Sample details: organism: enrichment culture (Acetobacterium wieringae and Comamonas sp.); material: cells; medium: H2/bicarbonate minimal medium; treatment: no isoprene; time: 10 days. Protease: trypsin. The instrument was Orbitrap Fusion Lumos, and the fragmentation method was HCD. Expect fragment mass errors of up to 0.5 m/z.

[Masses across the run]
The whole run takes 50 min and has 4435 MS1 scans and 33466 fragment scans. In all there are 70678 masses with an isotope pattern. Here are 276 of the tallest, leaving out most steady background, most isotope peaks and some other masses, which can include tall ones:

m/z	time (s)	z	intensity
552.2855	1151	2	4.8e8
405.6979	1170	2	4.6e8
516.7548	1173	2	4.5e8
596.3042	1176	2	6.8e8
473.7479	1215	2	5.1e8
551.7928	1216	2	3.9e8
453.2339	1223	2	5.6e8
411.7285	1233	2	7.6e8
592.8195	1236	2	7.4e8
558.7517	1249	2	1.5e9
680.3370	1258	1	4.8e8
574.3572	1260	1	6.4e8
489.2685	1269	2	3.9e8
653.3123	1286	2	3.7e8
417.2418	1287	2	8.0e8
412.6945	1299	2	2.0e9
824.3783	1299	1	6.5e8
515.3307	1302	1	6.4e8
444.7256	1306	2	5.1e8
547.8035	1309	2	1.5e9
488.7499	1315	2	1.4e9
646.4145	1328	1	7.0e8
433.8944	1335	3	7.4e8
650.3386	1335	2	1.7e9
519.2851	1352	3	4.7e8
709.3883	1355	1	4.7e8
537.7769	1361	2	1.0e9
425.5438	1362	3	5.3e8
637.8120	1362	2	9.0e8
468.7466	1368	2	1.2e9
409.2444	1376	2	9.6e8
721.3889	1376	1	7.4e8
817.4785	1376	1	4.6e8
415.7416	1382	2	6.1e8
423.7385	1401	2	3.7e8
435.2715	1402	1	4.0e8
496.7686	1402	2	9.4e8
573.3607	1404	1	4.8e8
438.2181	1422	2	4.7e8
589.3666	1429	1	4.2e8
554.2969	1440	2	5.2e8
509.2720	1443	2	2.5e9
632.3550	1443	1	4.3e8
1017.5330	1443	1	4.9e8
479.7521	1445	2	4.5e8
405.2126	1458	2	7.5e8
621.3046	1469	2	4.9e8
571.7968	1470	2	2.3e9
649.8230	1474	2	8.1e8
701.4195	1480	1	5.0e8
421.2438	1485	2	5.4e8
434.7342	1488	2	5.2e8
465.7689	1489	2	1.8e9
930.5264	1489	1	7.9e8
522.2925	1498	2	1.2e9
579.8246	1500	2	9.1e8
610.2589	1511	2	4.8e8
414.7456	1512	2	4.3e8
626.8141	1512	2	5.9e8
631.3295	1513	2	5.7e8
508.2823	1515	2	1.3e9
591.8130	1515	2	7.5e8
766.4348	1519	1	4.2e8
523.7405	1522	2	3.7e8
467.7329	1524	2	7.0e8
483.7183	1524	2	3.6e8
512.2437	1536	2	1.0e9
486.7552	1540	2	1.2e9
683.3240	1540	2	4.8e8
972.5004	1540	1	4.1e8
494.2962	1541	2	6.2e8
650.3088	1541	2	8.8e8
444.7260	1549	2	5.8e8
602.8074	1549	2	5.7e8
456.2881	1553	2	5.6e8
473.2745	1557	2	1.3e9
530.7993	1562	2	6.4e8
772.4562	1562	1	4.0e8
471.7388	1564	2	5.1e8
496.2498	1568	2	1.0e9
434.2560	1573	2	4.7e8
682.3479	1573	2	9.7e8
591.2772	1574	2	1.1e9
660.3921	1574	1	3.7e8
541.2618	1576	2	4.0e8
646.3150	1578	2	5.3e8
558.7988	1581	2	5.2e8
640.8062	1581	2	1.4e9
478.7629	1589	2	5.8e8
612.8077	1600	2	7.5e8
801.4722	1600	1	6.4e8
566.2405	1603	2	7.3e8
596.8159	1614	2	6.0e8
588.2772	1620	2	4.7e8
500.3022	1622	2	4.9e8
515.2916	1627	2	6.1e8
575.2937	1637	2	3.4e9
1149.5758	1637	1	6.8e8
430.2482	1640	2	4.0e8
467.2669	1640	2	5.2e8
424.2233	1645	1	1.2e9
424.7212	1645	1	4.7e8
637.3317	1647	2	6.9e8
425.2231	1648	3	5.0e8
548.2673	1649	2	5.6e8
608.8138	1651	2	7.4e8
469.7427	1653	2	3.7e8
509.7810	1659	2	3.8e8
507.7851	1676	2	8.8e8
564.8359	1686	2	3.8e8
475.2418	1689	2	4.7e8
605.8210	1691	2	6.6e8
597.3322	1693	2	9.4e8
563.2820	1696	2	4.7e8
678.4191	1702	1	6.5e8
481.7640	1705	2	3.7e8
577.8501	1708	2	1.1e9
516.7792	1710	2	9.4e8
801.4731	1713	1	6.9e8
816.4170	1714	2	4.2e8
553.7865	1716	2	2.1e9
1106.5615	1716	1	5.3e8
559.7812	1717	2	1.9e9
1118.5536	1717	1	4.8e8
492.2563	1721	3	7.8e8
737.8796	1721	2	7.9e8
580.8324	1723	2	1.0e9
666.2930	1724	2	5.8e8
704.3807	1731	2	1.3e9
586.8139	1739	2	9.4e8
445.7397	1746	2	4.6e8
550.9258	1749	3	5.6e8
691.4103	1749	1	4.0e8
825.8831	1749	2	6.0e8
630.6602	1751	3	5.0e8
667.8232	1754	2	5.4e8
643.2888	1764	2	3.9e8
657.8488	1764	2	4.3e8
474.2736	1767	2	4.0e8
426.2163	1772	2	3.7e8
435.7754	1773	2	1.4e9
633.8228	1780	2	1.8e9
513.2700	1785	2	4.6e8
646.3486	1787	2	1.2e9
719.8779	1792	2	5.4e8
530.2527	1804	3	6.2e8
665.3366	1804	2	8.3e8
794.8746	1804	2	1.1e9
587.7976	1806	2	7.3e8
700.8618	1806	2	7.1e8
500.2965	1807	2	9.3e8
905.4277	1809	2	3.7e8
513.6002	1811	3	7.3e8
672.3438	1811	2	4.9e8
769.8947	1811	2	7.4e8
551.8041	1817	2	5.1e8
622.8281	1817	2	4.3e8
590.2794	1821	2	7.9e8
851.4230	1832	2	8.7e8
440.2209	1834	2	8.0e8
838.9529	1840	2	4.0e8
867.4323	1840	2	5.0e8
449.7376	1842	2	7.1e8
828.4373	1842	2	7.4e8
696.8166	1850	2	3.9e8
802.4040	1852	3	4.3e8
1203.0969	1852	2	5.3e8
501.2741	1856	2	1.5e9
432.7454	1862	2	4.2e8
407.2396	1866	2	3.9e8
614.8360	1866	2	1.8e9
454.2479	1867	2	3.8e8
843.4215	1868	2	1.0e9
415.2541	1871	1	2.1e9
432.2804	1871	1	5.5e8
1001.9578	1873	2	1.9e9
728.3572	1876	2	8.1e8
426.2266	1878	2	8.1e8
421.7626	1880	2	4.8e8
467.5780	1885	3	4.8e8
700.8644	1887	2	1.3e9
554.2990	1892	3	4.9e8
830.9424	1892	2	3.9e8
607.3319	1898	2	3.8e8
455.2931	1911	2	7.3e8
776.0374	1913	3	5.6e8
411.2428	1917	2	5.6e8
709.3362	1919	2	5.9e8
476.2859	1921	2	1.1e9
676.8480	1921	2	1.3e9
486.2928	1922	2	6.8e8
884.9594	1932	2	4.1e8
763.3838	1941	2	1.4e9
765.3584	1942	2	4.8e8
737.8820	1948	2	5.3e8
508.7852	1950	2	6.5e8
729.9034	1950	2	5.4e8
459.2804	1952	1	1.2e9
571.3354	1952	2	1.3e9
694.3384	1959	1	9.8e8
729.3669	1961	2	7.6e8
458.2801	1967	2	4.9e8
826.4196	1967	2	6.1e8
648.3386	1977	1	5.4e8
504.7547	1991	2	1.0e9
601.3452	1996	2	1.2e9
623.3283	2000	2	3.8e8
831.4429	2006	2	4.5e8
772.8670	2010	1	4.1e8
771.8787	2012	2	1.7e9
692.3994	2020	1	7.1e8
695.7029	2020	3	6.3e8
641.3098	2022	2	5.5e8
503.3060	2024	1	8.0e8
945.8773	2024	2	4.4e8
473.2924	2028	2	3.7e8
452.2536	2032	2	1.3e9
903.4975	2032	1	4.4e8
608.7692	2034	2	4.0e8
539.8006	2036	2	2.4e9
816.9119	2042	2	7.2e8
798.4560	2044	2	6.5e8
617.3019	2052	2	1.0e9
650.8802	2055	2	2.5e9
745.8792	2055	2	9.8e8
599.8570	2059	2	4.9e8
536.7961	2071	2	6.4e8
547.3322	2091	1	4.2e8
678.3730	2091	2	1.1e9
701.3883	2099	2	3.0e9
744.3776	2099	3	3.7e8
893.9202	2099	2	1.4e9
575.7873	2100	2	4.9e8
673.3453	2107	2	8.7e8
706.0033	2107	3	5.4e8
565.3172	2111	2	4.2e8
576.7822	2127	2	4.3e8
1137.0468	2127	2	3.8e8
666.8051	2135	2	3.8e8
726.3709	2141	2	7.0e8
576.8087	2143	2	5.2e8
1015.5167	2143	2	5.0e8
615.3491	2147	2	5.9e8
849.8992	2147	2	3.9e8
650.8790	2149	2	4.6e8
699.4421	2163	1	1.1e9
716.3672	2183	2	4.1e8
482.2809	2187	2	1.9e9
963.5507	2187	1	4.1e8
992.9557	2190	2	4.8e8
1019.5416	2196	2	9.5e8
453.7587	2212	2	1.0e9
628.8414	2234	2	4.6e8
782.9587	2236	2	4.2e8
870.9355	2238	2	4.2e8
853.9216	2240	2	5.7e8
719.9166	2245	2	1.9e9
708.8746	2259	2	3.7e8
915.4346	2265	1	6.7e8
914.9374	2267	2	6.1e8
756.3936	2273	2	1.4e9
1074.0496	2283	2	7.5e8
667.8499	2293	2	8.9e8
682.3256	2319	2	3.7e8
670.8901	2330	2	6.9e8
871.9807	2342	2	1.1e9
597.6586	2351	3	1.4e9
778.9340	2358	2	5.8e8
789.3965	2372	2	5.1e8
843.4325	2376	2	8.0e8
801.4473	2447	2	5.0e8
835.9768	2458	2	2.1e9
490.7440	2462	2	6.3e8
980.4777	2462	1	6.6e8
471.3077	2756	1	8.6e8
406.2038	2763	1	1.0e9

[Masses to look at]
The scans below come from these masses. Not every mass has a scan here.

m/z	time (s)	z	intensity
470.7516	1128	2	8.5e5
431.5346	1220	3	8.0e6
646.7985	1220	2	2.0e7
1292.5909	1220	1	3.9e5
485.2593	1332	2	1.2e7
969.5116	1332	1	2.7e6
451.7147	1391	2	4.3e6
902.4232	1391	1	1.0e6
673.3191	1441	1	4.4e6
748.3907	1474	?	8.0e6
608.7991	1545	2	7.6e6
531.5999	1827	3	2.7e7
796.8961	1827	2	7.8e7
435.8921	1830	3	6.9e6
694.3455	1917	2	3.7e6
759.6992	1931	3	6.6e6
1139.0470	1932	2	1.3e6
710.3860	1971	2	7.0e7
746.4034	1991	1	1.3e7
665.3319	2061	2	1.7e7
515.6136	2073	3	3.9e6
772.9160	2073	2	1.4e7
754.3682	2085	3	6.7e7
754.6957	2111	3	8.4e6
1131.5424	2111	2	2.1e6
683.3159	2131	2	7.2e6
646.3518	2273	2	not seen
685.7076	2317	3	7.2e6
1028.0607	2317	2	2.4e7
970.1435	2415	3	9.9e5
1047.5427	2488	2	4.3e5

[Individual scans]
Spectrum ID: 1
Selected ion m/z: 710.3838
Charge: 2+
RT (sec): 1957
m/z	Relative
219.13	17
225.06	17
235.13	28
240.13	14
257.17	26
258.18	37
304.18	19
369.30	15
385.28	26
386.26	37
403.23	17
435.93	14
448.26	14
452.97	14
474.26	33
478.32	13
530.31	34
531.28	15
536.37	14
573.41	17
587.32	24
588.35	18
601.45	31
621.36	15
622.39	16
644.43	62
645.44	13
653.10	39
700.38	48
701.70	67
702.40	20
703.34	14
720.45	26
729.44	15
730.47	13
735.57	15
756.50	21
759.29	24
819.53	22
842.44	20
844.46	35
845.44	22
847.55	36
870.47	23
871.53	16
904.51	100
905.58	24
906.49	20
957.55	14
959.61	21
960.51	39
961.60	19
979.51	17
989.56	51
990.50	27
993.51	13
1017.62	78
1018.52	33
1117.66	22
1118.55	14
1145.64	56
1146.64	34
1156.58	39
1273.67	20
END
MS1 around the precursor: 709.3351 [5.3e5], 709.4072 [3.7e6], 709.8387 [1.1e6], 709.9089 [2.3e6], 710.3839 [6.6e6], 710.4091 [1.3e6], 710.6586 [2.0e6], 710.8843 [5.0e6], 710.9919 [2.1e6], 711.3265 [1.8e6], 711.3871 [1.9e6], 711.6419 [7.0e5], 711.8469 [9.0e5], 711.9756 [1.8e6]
Proposed peptides:
#1 DRSDIIFGIQQK	99%
Explained peaks: 257.17 [y2-H2O]; 258.18 [y2-NH3]; 385.28 [y3-H2O]; 386.26 [y3-NH3]; 403.23 [y3]; 452.97 [b8 2+]; 474.26 [b4]; 573.41 [y5]; 587.32 [b5]; 653.10 [y11 2+]; 700.38 [b6]; 701.70 [prec-H2O 2+]; 720.45 [y6]; 819.53 [a7]; 847.55 [b7]; 904.51 [b8]; 905.58 [b8 M+1]; 1017.62 [b9]; 1018.52 [b9 M+1]; 1117.66 [a10]; 1145.64 [b10]; 1146.64 [b10 M+1]; 1273.67 [b11]

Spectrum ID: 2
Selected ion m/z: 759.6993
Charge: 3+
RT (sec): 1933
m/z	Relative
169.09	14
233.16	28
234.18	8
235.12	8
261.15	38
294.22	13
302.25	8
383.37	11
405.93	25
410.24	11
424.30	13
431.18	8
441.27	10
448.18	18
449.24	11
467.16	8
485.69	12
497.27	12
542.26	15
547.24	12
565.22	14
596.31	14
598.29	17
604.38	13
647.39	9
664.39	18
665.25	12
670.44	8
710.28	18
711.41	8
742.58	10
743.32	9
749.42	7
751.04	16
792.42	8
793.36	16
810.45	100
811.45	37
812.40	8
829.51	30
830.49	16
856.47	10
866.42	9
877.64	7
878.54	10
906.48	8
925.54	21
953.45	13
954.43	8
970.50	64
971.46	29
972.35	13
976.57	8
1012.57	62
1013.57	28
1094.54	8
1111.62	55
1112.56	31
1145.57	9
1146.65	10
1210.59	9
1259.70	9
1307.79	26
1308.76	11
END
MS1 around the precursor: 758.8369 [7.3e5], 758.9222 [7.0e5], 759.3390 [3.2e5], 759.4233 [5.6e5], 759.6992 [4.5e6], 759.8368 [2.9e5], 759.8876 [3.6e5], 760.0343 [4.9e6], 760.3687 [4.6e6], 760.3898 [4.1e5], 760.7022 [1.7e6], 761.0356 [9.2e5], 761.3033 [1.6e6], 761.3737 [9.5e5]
Proposed peptides:
#1 FLYVM[+15.9949]GENPVVSDPDTNHVK	99%
Explained peaks: 233.16 [a2]; 261.15 [b2]; 383.37 [y3]; 405.93 [y7 2+]; 424.30 [b3]; 497.27 [y4]; 598.29 [y5]; 670.44 [b5]; 792.42 [y7-H2O]; 810.45 [y7]; 811.45 [y7 M+1]; 856.47 [b7]; 925.54 [y8]; 953.45 [b8-NH3]; 954.43 [b8-NH3 M+1]; 970.50 [b8]; 971.46 [b8 M+1]; 1012.57 [y9]; 1013.57 [y9 M+1]; 1094.54 [y10-NH3]; 1111.62 [y10]; 1112.56 [y10 M+1]; 1210.59 [y11]; 1307.79 [y12]; 1308.76 [y12 M+1]

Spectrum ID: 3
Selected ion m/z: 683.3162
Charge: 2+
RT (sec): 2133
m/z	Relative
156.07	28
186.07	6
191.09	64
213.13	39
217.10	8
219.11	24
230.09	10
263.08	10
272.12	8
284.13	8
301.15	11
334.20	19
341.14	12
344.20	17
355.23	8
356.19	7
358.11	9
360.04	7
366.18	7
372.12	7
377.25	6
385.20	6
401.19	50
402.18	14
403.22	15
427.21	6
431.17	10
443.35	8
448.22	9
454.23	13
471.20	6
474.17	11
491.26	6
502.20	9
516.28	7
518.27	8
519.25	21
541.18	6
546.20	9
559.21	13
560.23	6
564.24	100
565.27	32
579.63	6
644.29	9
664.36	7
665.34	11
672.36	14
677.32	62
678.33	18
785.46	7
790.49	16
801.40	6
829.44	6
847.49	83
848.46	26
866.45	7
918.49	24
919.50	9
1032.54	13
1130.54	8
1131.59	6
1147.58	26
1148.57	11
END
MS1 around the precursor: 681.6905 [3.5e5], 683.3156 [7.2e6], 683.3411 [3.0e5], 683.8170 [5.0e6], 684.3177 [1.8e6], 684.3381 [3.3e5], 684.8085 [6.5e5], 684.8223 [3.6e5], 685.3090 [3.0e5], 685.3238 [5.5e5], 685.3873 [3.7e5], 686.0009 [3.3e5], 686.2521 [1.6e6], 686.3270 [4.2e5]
Proposed peptides:
#1 AFDNAGLIYGMGH	99%
Explained peaks: 156.07 [y1]; 191.09 [a2]; 213.13 [y2]; 219.11 [b2]; 334.20 [b3]; 344.20 [y3]; 401.19 [y4]; 402.18 [y4 M+1]; 431.17 [b4-NH3]; 448.22 [b4]; 491.26 [a5]; 502.20 [b5-NH3]; 519.25 [b5]; 546.20 [y5-H2O]; 559.21 [b6-NH3]; 560.23 [b6-NH3 M+1]; 564.24 [y5]; 565.27 [y5 M+1]; 672.36 [b7-NH3]; 677.32 [y6]; 678.33 [y6 M+1]; 785.46 [b8-NH3]; 790.49 [y7]; 829.44 [y8-H2O]; 847.49 [y8]; 848.46 [y8 M+1]; 918.49 [y9]; 919.50 [y9 M+1]; 1032.54 [y10]; 1130.54 [y11-NH3]; 1131.59 [y11-NH3 M+1]; 1147.58 [y11]; 1148.57 [y11 M+1]

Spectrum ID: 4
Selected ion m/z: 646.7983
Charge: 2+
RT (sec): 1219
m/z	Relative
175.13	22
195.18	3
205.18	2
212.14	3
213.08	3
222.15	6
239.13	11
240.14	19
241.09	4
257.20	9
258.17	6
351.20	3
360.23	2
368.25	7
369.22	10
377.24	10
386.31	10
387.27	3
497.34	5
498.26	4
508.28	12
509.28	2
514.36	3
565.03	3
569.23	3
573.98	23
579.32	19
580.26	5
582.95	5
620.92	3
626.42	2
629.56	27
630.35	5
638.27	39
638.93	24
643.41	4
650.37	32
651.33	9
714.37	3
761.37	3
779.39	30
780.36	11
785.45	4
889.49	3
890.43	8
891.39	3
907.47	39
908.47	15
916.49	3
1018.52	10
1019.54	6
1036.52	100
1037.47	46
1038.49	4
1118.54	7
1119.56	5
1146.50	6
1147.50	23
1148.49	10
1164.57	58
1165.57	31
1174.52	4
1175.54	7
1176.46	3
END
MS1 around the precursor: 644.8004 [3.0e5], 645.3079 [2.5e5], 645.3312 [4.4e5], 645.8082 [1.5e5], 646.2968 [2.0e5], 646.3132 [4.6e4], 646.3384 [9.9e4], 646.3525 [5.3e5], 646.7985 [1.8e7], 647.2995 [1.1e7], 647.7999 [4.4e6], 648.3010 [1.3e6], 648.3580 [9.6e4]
Proposed peptides:
#1 KQEQEAAMSDR	99%
Explained peaks: 175.13 [y1]; 239.13 [b2-H2O]; 240.14 [b2-NH3]; 257.20 [b2]; 360.23 [y3-NH3]; 368.25 [b3-H2O]; 369.22 [b3-NH3]; 377.24 [y3]; 386.31 [b3]; 387.27 [b3 M+1]; 497.34 [b4-NH3]; 508.28 [y4]; 509.28 [y4 M+1]; 514.36 [b4]; 573.98 [y10-H2O 2+]; 579.32 [y5]; 580.26 [y5 M+1]; 582.95 [y10 2+]; 626.42 [b5-NH3]; 638.27 [prec-H2O 2+]; 643.41 [b5]; 650.37 [y6]; 651.33 [y6 M+1]; 714.37 [b6]; 761.37 [y7-H2O]; 779.39 [y7]; 780.36 [y7 M+1]; 785.45 [b7]; 889.49 [y8-H2O]; 890.43 [y8-NH3]; 891.39 [y8-NH3 M+1]; 907.47 [y8]; 908.47 [y8 M+1]; 916.49 [b8]; 1018.52 [y9-H2O]; 1036.52 [y9]; 1037.47 [y9 M+1]; 1118.54 [b10]; 1119.56 [b10 M+1]; 1146.50 [y10-H2O]; 1147.50 [y10-NH3]; 1148.49 [y10-NH3 M+1]; 1164.57 [y10]; 1165.57 [y10 M+1]

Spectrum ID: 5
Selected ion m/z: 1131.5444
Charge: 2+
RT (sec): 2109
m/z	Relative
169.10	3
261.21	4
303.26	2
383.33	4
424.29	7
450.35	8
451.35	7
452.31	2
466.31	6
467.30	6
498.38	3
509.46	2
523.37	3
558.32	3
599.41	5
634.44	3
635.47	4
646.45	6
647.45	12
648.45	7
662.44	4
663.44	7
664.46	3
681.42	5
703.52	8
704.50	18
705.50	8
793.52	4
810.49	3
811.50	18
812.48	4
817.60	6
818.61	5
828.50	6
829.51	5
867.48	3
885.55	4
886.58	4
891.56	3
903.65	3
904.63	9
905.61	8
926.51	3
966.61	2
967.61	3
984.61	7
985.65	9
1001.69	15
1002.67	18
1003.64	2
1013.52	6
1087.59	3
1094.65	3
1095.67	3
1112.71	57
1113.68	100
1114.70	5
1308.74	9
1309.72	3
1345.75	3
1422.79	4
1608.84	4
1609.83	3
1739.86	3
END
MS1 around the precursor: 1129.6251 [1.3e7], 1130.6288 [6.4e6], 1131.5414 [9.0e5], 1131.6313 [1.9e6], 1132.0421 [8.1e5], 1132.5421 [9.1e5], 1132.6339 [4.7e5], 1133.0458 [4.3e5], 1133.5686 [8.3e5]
Against scan 2, the neutral mass is about 15.00 Da lighter. The peaks in common include scan 2's b2, b3 and y3.
Proposed peptides:
#1 FLYVMGENPVVSDPDTN[+0.9840]HVK	95%
Explained peaks: 261.21 [b2]; 383.33 [y3]; 424.29 [b3]; 498.38 [y4]; 523.37 [b4]; 599.41 [y5]; 793.52 [y7-H2O]; 811.50 [y7]; 1001.69 [y18 2+]; 1013.52 [y9]; 1094.65 [y10-H2O]; 1095.67 [y10-NH3]; 1112.71 [y10]; 1308.74 [y12]; 1309.72 [y12 M+1]; 1422.79 [y13]; 1608.84 [y15]; 1609.83 [y15 M+1]; 1739.86 [y16]

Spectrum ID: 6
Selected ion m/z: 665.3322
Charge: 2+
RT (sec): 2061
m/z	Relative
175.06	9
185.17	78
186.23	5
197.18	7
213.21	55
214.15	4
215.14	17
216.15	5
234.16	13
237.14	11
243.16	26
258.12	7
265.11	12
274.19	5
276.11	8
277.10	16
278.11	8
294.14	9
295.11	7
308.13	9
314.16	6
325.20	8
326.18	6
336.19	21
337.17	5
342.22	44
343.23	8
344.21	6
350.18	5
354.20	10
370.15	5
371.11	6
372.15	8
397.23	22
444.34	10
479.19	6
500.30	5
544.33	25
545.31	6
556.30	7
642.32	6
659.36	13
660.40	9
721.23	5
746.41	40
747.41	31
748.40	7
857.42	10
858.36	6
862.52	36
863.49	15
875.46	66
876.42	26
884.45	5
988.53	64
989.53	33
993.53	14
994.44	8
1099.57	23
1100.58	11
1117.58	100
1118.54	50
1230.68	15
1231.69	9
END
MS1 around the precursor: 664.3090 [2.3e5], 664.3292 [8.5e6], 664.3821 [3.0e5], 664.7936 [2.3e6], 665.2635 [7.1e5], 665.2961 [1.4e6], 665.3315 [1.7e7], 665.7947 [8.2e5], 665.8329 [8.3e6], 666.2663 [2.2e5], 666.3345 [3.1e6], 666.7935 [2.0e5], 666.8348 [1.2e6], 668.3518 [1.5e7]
Proposed peptides:
#1 VLEIESDFYSK	99%
Explained peaks: 185.17 [a2]; 213.21 [b2]; 234.16 [y2]; 314.16 [a3]; 325.20 [b3-NH3]; 342.22 [b3]; 397.23 [y3]; 544.33 [y4]; 545.31 [y4 M+1]; 556.30 [a5]; 642.32 [y5-NH3]; 659.36 [y5]; 746.41 [y6]; 857.42 [y7-H2O]; 875.46 [y7]; 876.42 [y7 M+1]; 988.53 [y8]; 989.53 [y8 M+1]; 1099.57 [y9-H2O]; 1117.58 [y9]; 1118.54 [y9 M+1]; 1230.68 [y10]; 1231.69 [y10 M+1]

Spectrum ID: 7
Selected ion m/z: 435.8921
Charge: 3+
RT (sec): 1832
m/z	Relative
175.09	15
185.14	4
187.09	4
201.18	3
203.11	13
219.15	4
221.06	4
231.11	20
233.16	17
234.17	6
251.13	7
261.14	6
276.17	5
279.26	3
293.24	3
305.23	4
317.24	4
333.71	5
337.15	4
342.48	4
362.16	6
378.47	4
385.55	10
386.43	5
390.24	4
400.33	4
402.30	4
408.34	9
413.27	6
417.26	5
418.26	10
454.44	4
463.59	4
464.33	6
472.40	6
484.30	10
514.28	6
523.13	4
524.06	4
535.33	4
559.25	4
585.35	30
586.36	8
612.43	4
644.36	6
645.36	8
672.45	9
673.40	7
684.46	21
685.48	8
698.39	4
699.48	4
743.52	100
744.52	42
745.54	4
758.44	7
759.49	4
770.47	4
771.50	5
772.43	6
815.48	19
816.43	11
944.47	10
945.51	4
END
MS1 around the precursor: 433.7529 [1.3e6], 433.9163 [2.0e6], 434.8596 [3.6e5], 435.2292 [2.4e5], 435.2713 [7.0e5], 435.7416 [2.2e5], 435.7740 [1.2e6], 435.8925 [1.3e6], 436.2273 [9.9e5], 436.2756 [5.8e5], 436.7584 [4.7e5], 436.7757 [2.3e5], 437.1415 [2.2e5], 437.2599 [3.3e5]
Proposed peptides:
#1 LFTEMVTAHTR	99%
Explained peaks: 175.09 [y1]; 233.16 [a2]; 261.14 [b2]; 276.17 [y2]; 293.24 [y5 2+]; 362.16 [b3]; 408.34 [y7 2+]; 413.27 [y3]; 484.30 [y4]; 585.35 [y5]; 586.36 [y5 M+1]; 684.46 [y6]; 685.48 [y6 M+1]; 815.48 [y7]; 816.43 [y7 M+1]; 944.47 [y8]; 945.51 [y8 M+1]

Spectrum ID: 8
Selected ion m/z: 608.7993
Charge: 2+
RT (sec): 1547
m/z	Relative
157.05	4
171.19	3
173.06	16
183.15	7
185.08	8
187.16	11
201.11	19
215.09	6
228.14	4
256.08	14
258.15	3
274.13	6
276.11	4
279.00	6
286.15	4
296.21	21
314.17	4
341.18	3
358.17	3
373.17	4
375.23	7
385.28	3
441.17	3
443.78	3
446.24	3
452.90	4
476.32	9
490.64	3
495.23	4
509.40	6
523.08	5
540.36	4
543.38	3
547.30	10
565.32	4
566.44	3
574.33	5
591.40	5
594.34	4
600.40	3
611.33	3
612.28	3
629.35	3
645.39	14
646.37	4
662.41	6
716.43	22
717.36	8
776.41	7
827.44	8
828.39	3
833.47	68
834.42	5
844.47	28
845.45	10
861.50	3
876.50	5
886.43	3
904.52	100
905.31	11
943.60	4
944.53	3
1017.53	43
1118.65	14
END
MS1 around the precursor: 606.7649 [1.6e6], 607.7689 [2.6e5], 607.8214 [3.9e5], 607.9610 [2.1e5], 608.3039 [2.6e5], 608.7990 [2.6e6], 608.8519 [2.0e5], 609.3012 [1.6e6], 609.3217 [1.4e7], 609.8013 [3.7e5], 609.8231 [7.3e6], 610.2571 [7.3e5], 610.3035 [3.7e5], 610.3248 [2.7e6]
Proposed peptides:
#1 DSAVQAAQEAAR	90%
Explained peaks: 185.08 [b2-H2O]; 228.14 [y2-H2O]; 256.08 [b3-H2O]; 274.13 [b3]; 373.17 [b4]; 446.24 [y4]; 574.33 [y5]; 645.39 [y6]; 646.37 [y6 M+1]; 716.43 [y7]; 717.36 [y7 M+1]; 827.44 [y8-NH3]; 828.39 [y8-NH3 M+1]; 844.47 [y8]; 845.45 [y8 M+1]

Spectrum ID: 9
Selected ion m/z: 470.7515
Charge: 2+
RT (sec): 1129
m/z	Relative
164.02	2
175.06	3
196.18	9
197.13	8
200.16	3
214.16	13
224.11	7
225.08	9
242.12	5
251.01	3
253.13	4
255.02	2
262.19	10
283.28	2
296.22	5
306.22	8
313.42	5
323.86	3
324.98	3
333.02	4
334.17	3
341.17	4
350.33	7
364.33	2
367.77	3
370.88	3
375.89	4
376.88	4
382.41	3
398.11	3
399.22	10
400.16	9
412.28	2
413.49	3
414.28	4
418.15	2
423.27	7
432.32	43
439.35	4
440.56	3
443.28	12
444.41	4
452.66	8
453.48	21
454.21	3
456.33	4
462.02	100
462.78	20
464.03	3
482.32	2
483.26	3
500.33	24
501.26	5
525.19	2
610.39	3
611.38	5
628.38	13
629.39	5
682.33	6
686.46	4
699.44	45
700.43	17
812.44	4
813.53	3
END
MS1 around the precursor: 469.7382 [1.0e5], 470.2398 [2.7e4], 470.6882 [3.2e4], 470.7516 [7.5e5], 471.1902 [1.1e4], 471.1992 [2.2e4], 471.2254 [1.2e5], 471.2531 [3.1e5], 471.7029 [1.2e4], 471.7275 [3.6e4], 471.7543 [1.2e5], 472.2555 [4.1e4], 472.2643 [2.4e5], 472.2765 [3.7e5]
Proposed peptides:
#1 QLAQTHSR	99%
Explained peaks: 214.16 [a2]; 224.11 [b2-H2O]; 225.08 [b2-NH3]; 242.12 [b2]; 262.19 [y2]; 296.22 [b3-NH3]; 399.22 [y3]; 423.27 [b4-H2O]; 462.02 [prec-H2O 2+]; 482.32 [y4-H2O]; 483.26 [y4-NH3]; 500.33 [y4]; 501.26 [y4 M+1]; 610.39 [y5-H2O]; 611.38 [y5-NH3]; 628.38 [y5]; 629.39 [y5 M+1]; 699.44 [y6]; 700.43 [y6 M+1]; 812.44 [y7]; 813.53 [y7 M+1]

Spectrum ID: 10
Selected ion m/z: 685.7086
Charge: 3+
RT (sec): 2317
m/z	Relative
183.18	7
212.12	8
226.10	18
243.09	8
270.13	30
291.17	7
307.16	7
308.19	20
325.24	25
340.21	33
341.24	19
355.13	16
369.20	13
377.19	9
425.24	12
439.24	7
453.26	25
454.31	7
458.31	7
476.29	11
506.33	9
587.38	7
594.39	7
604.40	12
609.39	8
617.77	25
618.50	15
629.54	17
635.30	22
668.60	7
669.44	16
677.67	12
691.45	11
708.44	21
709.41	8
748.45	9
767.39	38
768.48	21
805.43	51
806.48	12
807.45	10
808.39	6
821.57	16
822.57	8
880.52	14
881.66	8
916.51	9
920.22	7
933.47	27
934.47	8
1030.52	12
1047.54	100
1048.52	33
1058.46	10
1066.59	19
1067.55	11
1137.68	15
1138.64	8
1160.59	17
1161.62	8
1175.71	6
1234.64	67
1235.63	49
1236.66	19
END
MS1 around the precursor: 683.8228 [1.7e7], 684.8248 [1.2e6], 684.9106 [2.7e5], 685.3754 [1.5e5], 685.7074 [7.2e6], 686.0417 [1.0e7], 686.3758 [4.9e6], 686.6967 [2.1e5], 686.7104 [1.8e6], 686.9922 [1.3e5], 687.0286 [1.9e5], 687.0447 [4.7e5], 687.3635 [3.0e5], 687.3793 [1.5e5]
Proposed peptides:
#1 LGVVPQNIPAGEIYQSLEK	99%
Explained peaks: 270.13 [b3]; 369.20 [b4]; 458.31 [y4-H2O]; 476.29 [y4]; 587.38 [y5-NH3]; 594.39 [b6]; 604.40 [y5]; 617.77 [y11 2+]; 691.45 [b7-NH3]; 708.44 [b7]; 709.41 [b7 M+1]; 767.39 [y6]; 768.48 [y6 M+1]; 821.57 [b8]; 822.57 [b8 M+1]; 880.52 [y7]; 1066.59 [y9]; 1067.55 [y9 M+1]; 1137.68 [y10]; 1138.64 [y10 M+1]; 1175.71 [b12]; 1234.64 [y11]; 1235.63 [y11 M+1]

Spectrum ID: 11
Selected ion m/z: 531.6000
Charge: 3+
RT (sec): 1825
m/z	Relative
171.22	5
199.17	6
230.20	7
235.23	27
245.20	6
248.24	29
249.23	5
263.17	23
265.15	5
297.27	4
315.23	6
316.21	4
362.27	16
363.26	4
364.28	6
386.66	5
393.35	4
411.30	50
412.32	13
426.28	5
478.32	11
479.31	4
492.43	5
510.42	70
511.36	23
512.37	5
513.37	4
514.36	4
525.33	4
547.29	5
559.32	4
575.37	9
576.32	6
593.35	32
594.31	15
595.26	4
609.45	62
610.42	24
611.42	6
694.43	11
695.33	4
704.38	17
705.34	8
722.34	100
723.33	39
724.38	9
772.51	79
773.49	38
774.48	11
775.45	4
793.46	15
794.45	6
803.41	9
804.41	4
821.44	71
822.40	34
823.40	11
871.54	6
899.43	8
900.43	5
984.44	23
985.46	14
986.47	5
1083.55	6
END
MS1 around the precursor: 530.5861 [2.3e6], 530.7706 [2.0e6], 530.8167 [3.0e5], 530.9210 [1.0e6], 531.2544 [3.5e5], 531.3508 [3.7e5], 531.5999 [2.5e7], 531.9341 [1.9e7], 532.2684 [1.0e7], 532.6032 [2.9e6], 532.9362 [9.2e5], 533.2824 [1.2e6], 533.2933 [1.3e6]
Proposed peptides:
#1 KGEYDEVYVVYTK	99%
Explained peaks: 230.20 [y2-H2O]; 248.24 [y2]; 315.23 [b3]; 393.35 [y3-H2O]; 411.30 [y3]; 412.32 [y3 M+1]; 478.32 [b4]; 479.31 [b4 M+1]; 510.42 [y4]; 511.36 [y4 M+1]; 575.37 [b5-H2O]; 593.35 [b5]; 594.31 [b5 M+1]; 609.45 [y5]; 610.42 [y5 M+1]; 694.43 [a6]; 704.38 [y11 2+ or b6-H2O]; 722.34 [b6]; 723.33 [b6 M+1]; 772.51 [y6]; 773.49 [y6 M+1]; 793.46 [a7]; 803.41 [b7-H2O]; 821.44 [b7]; 822.40 [b7 M+1]; 871.54 [y7]; 984.44 [b8]; 985.46 [b8 M+1]; 1083.55 [b9]

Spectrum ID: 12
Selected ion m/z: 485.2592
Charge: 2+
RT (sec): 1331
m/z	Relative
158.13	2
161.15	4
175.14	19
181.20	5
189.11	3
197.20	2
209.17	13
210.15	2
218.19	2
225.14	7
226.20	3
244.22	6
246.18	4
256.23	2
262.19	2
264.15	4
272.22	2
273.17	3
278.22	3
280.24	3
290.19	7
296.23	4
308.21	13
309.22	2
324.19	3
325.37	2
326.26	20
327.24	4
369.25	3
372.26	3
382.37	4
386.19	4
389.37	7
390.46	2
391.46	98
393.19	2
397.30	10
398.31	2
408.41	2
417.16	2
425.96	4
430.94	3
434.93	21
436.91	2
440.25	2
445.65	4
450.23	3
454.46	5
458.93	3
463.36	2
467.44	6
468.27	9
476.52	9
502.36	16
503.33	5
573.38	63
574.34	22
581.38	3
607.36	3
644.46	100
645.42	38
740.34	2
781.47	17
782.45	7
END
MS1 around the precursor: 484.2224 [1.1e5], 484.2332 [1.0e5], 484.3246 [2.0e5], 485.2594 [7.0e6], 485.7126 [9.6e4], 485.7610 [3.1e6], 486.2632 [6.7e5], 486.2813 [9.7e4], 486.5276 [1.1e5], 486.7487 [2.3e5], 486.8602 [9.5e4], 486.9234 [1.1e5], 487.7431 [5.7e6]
Proposed peptides:
#1 TSHAALVDR	99%
Explained peaks: 161.15 [a2]; 175.14 [y1]; 189.11 [b2]; 272.22 [y2-H2O]; 273.17 [y2-NH3]; 290.19 [y2]; 308.21 [b3-H2O]; 326.26 [b3]; 369.25 [a4]; 372.26 [y3-NH3]; 389.37 [y3]; 390.46 [y3 M+1]; 391.46 [y7 2+]; 397.30 [b4]; 398.31 [b4 M+1]; 434.93 [y8 2+]; 440.25 [a5]; 450.23 [b5-H2O]; 468.27 [b5]; 476.52 [prec-H2O 2+]; 502.36 [y4]; 503.33 [y4 M+1]; 573.38 [y5]; 574.34 [y5 M+1]; 581.38 [b6]; 644.46 [y6]; 645.42 [y6 M+1]; 781.47 [y7]; 782.45 [y7 M+1]

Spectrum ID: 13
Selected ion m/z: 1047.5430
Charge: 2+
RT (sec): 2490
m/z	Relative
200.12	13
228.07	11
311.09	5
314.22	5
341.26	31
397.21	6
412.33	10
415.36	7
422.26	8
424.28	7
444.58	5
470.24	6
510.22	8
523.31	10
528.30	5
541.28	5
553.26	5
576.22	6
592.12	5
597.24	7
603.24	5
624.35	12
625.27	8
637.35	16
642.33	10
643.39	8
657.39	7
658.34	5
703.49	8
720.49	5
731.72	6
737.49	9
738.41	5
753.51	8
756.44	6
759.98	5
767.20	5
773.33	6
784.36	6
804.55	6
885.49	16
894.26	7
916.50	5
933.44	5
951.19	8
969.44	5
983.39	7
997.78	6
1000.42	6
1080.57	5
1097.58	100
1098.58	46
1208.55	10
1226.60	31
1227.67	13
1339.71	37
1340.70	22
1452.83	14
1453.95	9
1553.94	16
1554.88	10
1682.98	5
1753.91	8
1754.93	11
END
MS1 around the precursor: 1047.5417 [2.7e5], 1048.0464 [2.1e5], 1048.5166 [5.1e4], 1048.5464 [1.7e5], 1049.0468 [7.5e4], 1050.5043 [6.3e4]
Proposed peptides:
#1 NLLAETILEPDTFNTGAFK	99%
Explained peaks: 200.12 [a2]; 228.07 [b2]; 341.26 [b3]; 412.33 [b4]; 422.26 [y4]; 523.31 [y5 or b5-H2O]; 541.28 [b5]; 624.35 [b6-H2O]; 637.35 [y6]; 642.33 [b6]; 737.49 [b7-H2O]; 784.36 [y7]; 885.49 [y8]; 983.39 [y9-NH3]; 997.78 [b9]; 1000.42 [y9]; 1080.57 [y10-NH3]; 1097.58 [y10]; 1098.58 [y10 M+1]; 1208.55 [y11-H2O]; 1226.60 [y11]; 1227.67 [y11 M+1]; 1339.71 [y12]; 1340.70 [y12 M+1]; 1452.83 [y13]; 1453.95 [y13 M+1]; 1553.94 [y14 or b14-H2O]; 1682.98 [y15]; 1753.91 [y16]; 1754.93 [y16 M+1]

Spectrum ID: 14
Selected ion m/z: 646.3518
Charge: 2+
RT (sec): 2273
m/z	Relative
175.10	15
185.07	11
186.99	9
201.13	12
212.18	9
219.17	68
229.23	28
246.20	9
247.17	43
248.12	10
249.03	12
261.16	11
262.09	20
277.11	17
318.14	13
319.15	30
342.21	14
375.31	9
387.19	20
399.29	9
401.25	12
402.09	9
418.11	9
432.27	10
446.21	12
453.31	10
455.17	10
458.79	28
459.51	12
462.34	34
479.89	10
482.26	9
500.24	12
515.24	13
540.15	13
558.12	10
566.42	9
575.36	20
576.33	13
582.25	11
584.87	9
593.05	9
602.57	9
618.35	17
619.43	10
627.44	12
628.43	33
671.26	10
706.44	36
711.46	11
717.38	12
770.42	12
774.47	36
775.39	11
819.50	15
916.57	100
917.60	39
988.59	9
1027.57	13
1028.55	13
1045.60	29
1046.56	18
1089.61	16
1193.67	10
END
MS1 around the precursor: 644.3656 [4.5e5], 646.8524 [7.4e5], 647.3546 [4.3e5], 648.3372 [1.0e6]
Proposed peptides:
#1 VFEPLMISEVK	99%
Explained peaks: 219.17 [a2]; 229.23 [y2-NH3 or b2-H2O]; 246.20 [y2]; 247.17 [b2]; 375.31 [y3]; 455.17 [b4-H2O]; 458.79 [y8 2+]; 462.34 [y4]; 575.36 [y5]; 706.44 [y6]; 717.38 [b6]; 819.50 [y7]; 916.57 [y8]; 1027.57 [y9-H2O]; 1028.55 [b9-H2O or y9-NH3]; 1045.60 [y9]

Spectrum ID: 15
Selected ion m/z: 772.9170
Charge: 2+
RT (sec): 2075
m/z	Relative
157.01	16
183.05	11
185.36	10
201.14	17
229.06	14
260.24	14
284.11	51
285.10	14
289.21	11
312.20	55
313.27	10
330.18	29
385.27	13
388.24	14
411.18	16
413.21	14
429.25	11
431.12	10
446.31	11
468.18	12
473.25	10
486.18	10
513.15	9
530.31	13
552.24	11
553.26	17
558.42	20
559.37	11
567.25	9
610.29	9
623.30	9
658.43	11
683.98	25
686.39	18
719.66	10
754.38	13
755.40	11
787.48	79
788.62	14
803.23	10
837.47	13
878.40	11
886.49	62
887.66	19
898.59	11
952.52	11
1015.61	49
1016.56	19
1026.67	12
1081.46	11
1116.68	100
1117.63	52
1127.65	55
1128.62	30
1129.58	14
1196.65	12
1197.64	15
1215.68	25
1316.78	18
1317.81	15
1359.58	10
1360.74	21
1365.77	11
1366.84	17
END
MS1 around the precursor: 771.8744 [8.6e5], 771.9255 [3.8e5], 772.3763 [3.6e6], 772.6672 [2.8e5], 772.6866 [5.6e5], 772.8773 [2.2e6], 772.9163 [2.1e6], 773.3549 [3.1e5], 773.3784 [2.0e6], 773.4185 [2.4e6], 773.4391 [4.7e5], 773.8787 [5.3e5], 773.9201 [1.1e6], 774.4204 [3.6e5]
Proposed peptides:
#1 EVTVTEVTQAVVNR	99%
Explained peaks: 201.14 [a2]; 229.06 [b2]; 289.21 [y2]; 312.20 [b3-H2O]; 330.18 [b3]; 388.24 [y3]; 411.18 [b4-H2O]; 429.25 [b4]; 530.31 [b5]; 558.42 [y5]; 686.39 [y6]; 787.48 [y7]; 788.62 [y7 M+1]; 886.49 [y8]; 887.66 [y8 M+1]; 1015.61 [y9]; 1016.56 [y9 M+1]; 1116.68 [y10]; 1117.63 [y10 M+1]; 1215.68 [y11]; 1316.78 [y12]; 1317.81 [y12 M+1]

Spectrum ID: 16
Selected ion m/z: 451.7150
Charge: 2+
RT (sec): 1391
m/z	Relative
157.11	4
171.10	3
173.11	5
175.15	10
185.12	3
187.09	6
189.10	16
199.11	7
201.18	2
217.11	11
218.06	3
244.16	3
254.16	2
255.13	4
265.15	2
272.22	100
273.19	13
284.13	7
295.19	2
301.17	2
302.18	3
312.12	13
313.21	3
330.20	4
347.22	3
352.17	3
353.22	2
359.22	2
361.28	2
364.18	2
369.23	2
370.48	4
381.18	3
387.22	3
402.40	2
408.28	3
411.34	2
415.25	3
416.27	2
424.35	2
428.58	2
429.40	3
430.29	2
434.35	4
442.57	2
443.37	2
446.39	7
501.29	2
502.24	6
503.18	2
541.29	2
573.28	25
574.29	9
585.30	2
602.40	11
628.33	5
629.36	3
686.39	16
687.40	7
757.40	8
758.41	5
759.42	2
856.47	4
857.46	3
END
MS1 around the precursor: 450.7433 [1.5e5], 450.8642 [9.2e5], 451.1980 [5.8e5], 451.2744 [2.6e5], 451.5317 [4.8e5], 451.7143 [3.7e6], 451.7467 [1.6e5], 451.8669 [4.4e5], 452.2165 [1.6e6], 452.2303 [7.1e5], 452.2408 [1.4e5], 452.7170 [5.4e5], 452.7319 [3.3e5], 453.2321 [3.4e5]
Proposed peptides:
#1 DTLADDPR	95%
Explained peaks: 157.11 [y1-H2O]; 175.15 [y1]; 189.10 [a2]; 199.11 [b2-H2O]; 217.11 [b2]; 254.16 [y2-H2O]; 255.13 [y2-NH3]; 272.22 [y2]; 302.18 [a3]; 312.12 [b3-H2O]; 330.20 [b3]; 369.23 [y3-H2O]; 387.22 [y3]; 502.24 [y4]; 503.18 [y4 M+1]; 573.28 [y5]; 574.29 [y5 M+1]; 686.39 [y6]; 687.40 [y6 M+1]

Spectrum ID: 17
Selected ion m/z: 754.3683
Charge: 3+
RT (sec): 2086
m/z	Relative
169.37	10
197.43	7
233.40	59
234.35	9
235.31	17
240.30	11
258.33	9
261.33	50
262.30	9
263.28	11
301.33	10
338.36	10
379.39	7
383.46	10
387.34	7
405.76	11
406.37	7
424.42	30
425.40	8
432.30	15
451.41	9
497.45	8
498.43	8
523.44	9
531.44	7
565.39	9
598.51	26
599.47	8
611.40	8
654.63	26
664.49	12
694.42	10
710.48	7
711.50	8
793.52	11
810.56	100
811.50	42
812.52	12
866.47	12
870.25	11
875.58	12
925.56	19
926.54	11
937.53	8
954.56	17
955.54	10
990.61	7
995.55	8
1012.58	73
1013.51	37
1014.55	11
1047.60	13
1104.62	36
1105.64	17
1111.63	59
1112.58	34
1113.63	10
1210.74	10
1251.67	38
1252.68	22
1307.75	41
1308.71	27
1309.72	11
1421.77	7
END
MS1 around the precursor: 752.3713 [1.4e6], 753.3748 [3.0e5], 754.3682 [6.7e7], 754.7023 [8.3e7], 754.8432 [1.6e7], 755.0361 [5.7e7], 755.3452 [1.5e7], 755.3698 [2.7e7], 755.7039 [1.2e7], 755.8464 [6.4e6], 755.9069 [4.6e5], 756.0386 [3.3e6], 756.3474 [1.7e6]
Relative to scan 5, the neutral mass is about 0.99 Da lighter. Recurring here: that scan's b2, b3, b4 and y3.
Proposed peptides:
#1 FLYVMGENPVVSDPDTNHVK	99%
Explained peaks: 233.40 [a2]; 261.33 [b2]; 383.46 [y3]; 405.76 [y7 2+]; 406.37 [b3-H2O]; 424.42 [b3]; 425.40 [b3 M+1]; 497.45 [y4]; 523.44 [b4]; 598.51 [y5]; 599.47 [y5 M+1]; 654.63 [y12 2+]; 711.50 [b6 or y13 2+]; 793.52 [y7-NH3]; 810.56 [y7]; 811.50 [y7 M+1]; 870.25 [y16 2+]; 925.56 [y8]; 926.54 [y8 M+1]; 937.53 [b8-NH3]; 954.56 [b8]; 955.54 [b8 M+1]; 995.55 [y9-NH3]; 1012.58 [y9]; 1013.51 [y9 M+1]; 1111.63 [y10]; 1112.58 [y10 M+1]; 1210.74 [y11]; 1307.75 [y12]; 1308.71 [y12 M+1]; 1421.77 [y13]

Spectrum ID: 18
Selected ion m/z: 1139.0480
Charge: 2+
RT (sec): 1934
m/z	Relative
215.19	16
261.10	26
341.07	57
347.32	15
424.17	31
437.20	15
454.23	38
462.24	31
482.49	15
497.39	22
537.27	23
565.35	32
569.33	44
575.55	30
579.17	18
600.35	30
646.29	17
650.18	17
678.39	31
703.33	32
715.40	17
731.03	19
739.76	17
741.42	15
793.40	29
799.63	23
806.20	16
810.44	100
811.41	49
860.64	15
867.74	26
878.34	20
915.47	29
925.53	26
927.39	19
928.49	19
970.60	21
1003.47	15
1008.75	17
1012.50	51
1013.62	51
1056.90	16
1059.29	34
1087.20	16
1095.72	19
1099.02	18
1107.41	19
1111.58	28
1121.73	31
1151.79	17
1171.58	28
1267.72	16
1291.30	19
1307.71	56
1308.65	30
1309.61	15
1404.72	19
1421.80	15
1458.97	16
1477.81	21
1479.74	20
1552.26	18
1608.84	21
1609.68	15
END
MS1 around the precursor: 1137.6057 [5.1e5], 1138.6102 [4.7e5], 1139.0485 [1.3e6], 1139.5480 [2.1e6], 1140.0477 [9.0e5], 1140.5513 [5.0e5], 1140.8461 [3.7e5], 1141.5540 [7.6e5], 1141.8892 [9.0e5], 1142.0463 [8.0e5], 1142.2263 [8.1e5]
Same neutral mass as scan 2, in a different charge state and at about the same time. Recurring here: scan 2's b3, b8, y4, y7, y8, y9, y10 and y12.
Proposed peptides:
#1 FLYVM[+15.9949]GENPVVSDPDTNHVK	99%
Explained peaks: 261.10 [b2]; 424.17 [b3]; 497.39 [y4]; 793.40 [y7-NH3]; 810.44 [y7]; 811.41 [y7 M+1]; 925.53 [y8]; 927.39 [y17 2+]; 970.60 [b8]; 1012.50 [y9]; 1111.58 [y10]; 1307.71 [y12]; 1308.65 [y12 M+1]; 1404.72 [y13-NH3]; 1421.80 [y13]

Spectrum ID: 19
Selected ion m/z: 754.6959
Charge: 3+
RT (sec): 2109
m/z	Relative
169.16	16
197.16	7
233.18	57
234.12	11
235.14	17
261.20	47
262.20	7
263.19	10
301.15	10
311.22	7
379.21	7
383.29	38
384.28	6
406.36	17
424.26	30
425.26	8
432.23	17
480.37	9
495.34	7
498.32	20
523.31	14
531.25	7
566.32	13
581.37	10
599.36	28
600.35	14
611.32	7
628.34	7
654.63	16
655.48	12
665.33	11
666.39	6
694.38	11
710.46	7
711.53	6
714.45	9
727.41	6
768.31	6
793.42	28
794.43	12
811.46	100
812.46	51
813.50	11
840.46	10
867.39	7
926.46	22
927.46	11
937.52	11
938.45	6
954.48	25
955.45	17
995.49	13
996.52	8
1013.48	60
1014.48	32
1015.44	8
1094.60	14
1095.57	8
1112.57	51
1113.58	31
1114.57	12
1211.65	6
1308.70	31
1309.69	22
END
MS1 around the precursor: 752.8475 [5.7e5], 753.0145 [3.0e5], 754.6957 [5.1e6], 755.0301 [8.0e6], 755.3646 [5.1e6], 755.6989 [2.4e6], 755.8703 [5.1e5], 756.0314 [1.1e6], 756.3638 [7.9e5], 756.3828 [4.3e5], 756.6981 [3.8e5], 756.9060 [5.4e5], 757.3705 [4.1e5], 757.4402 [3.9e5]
Same neutral mass as scan 5, in a different charge state and at about the same time. Recurring here: that scan's b4, y3, y4, y5, y7, y9, y10 and y12.
Proposed peptides:
#1 FLYVMGENPVVSDPDTN[+0.9840]HVK	95%
Explained peaks: 233.18 [a2]; 261.20 [b2]; 383.29 [y3]; 384.28 [y3 M+1]; 406.36 [y7 2+ or b3-H2O]; 424.26 [b3]; 425.26 [b3 M+1]; 480.37 [y4-H2O]; 495.34 [a4]; 498.32 [y4]; 523.31 [b4]; 581.37 [y5-H2O]; 599.36 [y5]; 600.35 [y5 M+1]; 714.45 [y6]; 793.42 [y7-H2O]; 811.46 [y7]; 812.46 [y7 M+1]; 840.46 [b7]; 926.46 [y8]; 927.46 [y8 M+1]; 937.52 [b8-NH3]; 938.45 [b8-NH3 M+1]; 954.48 [b8]; 955.45 [b8 M+1]; 995.49 [y9-H2O]; 1013.48 [y9]; 1014.48 [y9 M+1]; 1094.60 [y10-H2O]; 1112.57 [y10]; 1113.58 [y10 M+1]; 1211.65 [y11]; 1308.70 [y12]; 1309.69 [y12 M+1]

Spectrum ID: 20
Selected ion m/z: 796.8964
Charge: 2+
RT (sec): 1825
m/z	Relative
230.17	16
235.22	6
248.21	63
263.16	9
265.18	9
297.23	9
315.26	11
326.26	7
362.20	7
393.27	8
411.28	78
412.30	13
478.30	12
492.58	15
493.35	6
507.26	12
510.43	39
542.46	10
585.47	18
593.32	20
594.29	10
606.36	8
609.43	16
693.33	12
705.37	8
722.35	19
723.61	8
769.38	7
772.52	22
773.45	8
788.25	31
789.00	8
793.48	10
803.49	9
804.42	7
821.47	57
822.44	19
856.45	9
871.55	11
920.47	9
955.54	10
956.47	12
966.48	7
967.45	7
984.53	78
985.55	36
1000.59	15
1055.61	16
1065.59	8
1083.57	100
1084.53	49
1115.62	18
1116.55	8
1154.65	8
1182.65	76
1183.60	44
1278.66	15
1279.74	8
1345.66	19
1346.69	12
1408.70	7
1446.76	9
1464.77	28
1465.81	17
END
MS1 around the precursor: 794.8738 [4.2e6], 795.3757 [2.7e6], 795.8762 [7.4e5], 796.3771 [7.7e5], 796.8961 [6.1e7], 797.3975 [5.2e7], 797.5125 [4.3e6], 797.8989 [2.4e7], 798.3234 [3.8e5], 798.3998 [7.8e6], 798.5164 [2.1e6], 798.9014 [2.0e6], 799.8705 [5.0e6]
Same neutral mass as scan 11, at another charge and at about the same time. The peaks in common include scan 11's b8, b9, y2, y3, y4, y5, y6 and y7.
Proposed peptides:
#1 KGEYDEVYVVYTK	99%
Explained peaks: 230.17 [y2-H2O]; 248.21 [y2]; 297.23 [b3-H2O]; 315.26 [b3]; 393.27 [y3-H2O]; 411.28 [y3]; 412.30 [y3 M+1]; 478.30 [b4]; 510.43 [y4]; 542.46 [b9 2+]; 593.32 [b5]; 594.29 [b5 M+1]; 609.43 [y5]; 705.37 [b6-NH3]; 722.35 [b6]; 772.52 [y6]; 773.45 [y6 M+1]; 788.25 [prec-H2O 2+]; 793.48 [a7]; 803.49 [b7-H2O]; 821.47 [b7]; 822.44 [b7 M+1]; 871.55 [y7]; 956.47 [a8]; 966.48 [b8-H2O]; 967.45 [b8-NH3]; 984.53 [b8]; 985.55 [b8 M+1]; 1000.59 [y8]; 1055.61 [a9]; 1065.59 [b9-H2O]; 1083.57 [b9]; 1084.53 [b9 M+1]; 1115.62 [y9]; 1116.55 [y9 M+1]; 1154.65 [a10]; 1182.65 [b10]; 1183.60 [b10 M+1]; 1278.66 [y10]; 1279.74 [y10 M+1]; 1345.66 [b11]; 1346.69 [b11 M+1]; 1446.76 [b12]; 1464.77 [y12]; 1465.81 [y12 M+1]

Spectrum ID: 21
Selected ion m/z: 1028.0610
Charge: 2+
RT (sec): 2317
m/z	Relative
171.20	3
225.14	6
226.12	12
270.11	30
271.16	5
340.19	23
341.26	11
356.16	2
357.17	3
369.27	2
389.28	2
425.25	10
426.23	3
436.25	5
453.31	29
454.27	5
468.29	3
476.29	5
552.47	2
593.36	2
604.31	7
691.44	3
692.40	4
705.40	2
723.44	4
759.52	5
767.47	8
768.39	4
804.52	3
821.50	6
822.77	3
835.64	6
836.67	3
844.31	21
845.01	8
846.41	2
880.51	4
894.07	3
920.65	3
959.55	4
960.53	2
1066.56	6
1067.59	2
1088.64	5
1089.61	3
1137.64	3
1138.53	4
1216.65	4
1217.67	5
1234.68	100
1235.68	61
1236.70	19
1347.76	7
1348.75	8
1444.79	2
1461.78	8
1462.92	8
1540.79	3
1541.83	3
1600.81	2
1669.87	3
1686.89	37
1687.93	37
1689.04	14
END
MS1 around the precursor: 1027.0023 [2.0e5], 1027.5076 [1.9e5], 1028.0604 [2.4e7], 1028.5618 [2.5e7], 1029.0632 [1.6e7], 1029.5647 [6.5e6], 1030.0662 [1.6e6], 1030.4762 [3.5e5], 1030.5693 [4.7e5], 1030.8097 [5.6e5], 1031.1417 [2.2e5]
The same neutral mass as scan 10, in a different charge state and at about the same time. The peaks in common include scan 10's b8, y4, y5, y6, y7, y9, y10 and y11.
Proposed peptides:
#1 LGVVPQNIPAGEIYQSLEK	99%
Explained peaks: 171.20 [b2]; 270.11 [b3]; 369.27 [b4]; 389.28 [y3]; 476.29 [y4]; 604.31 [y5]; 691.44 [b7-NH3]; 767.47 [y6]; 768.39 [y6 M+1]; 804.52 [b8-NH3]; 821.50 [b8]; 844.31 [y15 2+]; 880.51 [y7]; 1066.56 [y9]; 1067.59 [y9 M+1]; 1137.64 [y10]; 1216.65 [y11-H2O]; 1217.67 [y11-NH3]; 1234.68 [y11]; 1235.68 [y11 M+1]; 1347.76 [y12]; 1444.79 [y13-NH3]; 1461.78 [y13]; 1462.92 [y13 M+1]; 1669.87 [y15-NH3]; 1686.89 [y15]; 1687.93 [y15 M+1]

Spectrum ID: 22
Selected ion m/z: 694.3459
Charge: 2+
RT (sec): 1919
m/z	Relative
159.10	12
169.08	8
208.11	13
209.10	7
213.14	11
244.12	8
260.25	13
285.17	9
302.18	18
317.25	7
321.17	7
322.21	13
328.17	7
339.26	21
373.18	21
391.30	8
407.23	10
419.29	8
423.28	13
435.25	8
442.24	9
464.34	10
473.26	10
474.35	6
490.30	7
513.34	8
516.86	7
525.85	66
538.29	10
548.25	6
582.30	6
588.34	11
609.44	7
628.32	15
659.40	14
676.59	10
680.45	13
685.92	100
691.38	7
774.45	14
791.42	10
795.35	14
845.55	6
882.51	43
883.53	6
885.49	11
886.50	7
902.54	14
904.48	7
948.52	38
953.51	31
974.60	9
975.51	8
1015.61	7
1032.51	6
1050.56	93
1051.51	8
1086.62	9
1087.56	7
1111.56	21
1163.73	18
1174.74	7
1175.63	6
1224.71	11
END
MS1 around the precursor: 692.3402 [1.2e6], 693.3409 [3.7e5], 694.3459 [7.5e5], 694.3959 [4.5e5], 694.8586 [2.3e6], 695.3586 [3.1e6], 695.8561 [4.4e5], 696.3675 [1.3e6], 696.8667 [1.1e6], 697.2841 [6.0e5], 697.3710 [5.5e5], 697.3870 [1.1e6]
Proposed peptides:
#1 WDALQDAN[+0.9840]GVAVK	95%
Explained peaks: 285.17 [b2-NH3]; 302.18 [b2]; 317.25 [y3]; 373.18 [b3]; 473.26 [y5]; 588.34 [y6]; 659.40 [y7]; 774.45 [y8]; 885.49 [y9-NH3]; 886.50 [y9-NH3 M+1]; 902.54 [y9]; 1015.61 [y10]; 1086.62 [y11]; 1087.56 [y11 M+1]

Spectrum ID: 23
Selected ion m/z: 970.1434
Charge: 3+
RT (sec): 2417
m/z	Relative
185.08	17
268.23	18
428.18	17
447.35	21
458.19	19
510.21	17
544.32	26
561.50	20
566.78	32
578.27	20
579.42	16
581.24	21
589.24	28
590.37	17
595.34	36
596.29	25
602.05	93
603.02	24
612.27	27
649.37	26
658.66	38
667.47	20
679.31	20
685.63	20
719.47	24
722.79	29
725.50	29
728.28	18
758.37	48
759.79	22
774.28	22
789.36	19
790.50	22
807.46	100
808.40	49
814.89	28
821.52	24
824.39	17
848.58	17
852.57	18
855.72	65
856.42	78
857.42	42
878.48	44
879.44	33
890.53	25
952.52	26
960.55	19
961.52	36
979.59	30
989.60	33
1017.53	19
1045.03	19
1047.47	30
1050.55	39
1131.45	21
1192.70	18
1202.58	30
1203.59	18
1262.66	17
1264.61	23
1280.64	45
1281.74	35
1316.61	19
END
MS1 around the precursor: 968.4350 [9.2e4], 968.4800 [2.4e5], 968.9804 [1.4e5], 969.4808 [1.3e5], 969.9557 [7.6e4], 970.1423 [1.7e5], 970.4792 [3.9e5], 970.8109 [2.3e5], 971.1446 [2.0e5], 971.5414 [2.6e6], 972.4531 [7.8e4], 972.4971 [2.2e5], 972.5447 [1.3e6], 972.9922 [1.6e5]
Proposed peptides:
#1 FVTQLENNANAIEALTEATAGATSQESK	90%
Explained peaks: 458.19 [b4-H2O]; 578.27 [y5]; 589.24 [b5]; 679.31 [y6]; 758.37 [b14 2+]; 807.46 [y8]; 808.40 [y8 M+1]; 814.89 [b15 2+]; 856.42 [b16-H2O 2+]; 878.48 [y9]; 961.52 [y10-H2O]; 979.59 [y10]; 1017.53 [b9]; 1050.55 [y11]; 1131.45 [b10]; 1202.58 [b11]; 1203.59 [b11 M+1]; 1262.66 [y13-H2O]; 1264.61 [b25-H2O 2+]; 1280.64 [y13]; 1281.74 [y13 M+1]

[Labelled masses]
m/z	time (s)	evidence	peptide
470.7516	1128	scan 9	QLAQTHSR
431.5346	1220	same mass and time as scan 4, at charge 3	KQEQEAAMSDR
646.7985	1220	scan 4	KQEQEAAMSDR
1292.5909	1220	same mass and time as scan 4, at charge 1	KQEQEAAMSDR
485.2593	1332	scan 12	TSHAALVDR
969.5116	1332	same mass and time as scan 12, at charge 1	TSHAALVDR
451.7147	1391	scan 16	DTLADDPR
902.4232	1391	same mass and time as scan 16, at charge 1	DTLADDPR
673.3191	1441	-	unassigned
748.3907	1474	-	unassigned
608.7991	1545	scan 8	DSAVQAAQEAAR
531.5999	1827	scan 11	KGEYDEVYVVYTK
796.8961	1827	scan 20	KGEYDEVYVVYTK
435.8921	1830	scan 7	LFTEMVTAHTR
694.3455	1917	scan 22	WDALQDAN[+0.9840]GVAVK
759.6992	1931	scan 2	FLYVM[+15.9949]GENPVVSDPDTNHVK
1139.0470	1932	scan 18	FLYVM[+15.9949]GENPVVSDPDTNHVK
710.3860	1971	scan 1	DRSDIIFGIQQK
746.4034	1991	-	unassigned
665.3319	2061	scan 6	VLEIESDFYSK
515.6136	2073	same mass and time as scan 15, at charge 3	EVTVTEVTQAVVNR
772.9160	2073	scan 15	EVTVTEVTQAVVNR
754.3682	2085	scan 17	FLYVMGENPVVSDPDTNHVK
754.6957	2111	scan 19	FLYVMGENPVVSDPDTN[+0.9840]HVK
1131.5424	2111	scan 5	FLYVMGENPVVSDPDTN[+0.9840]HVK
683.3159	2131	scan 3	AFDNAGLIYGMGH
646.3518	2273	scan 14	VFEPLMISEVK
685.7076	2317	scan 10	LGVVPQNIPAGEIYQSLEK
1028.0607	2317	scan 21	LGVVPQNIPAGEIYQSLEK
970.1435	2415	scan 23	FVTQLENNANAIEALTEATAGATSQESK
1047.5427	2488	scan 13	NLLAETILEPDTFNTGAFK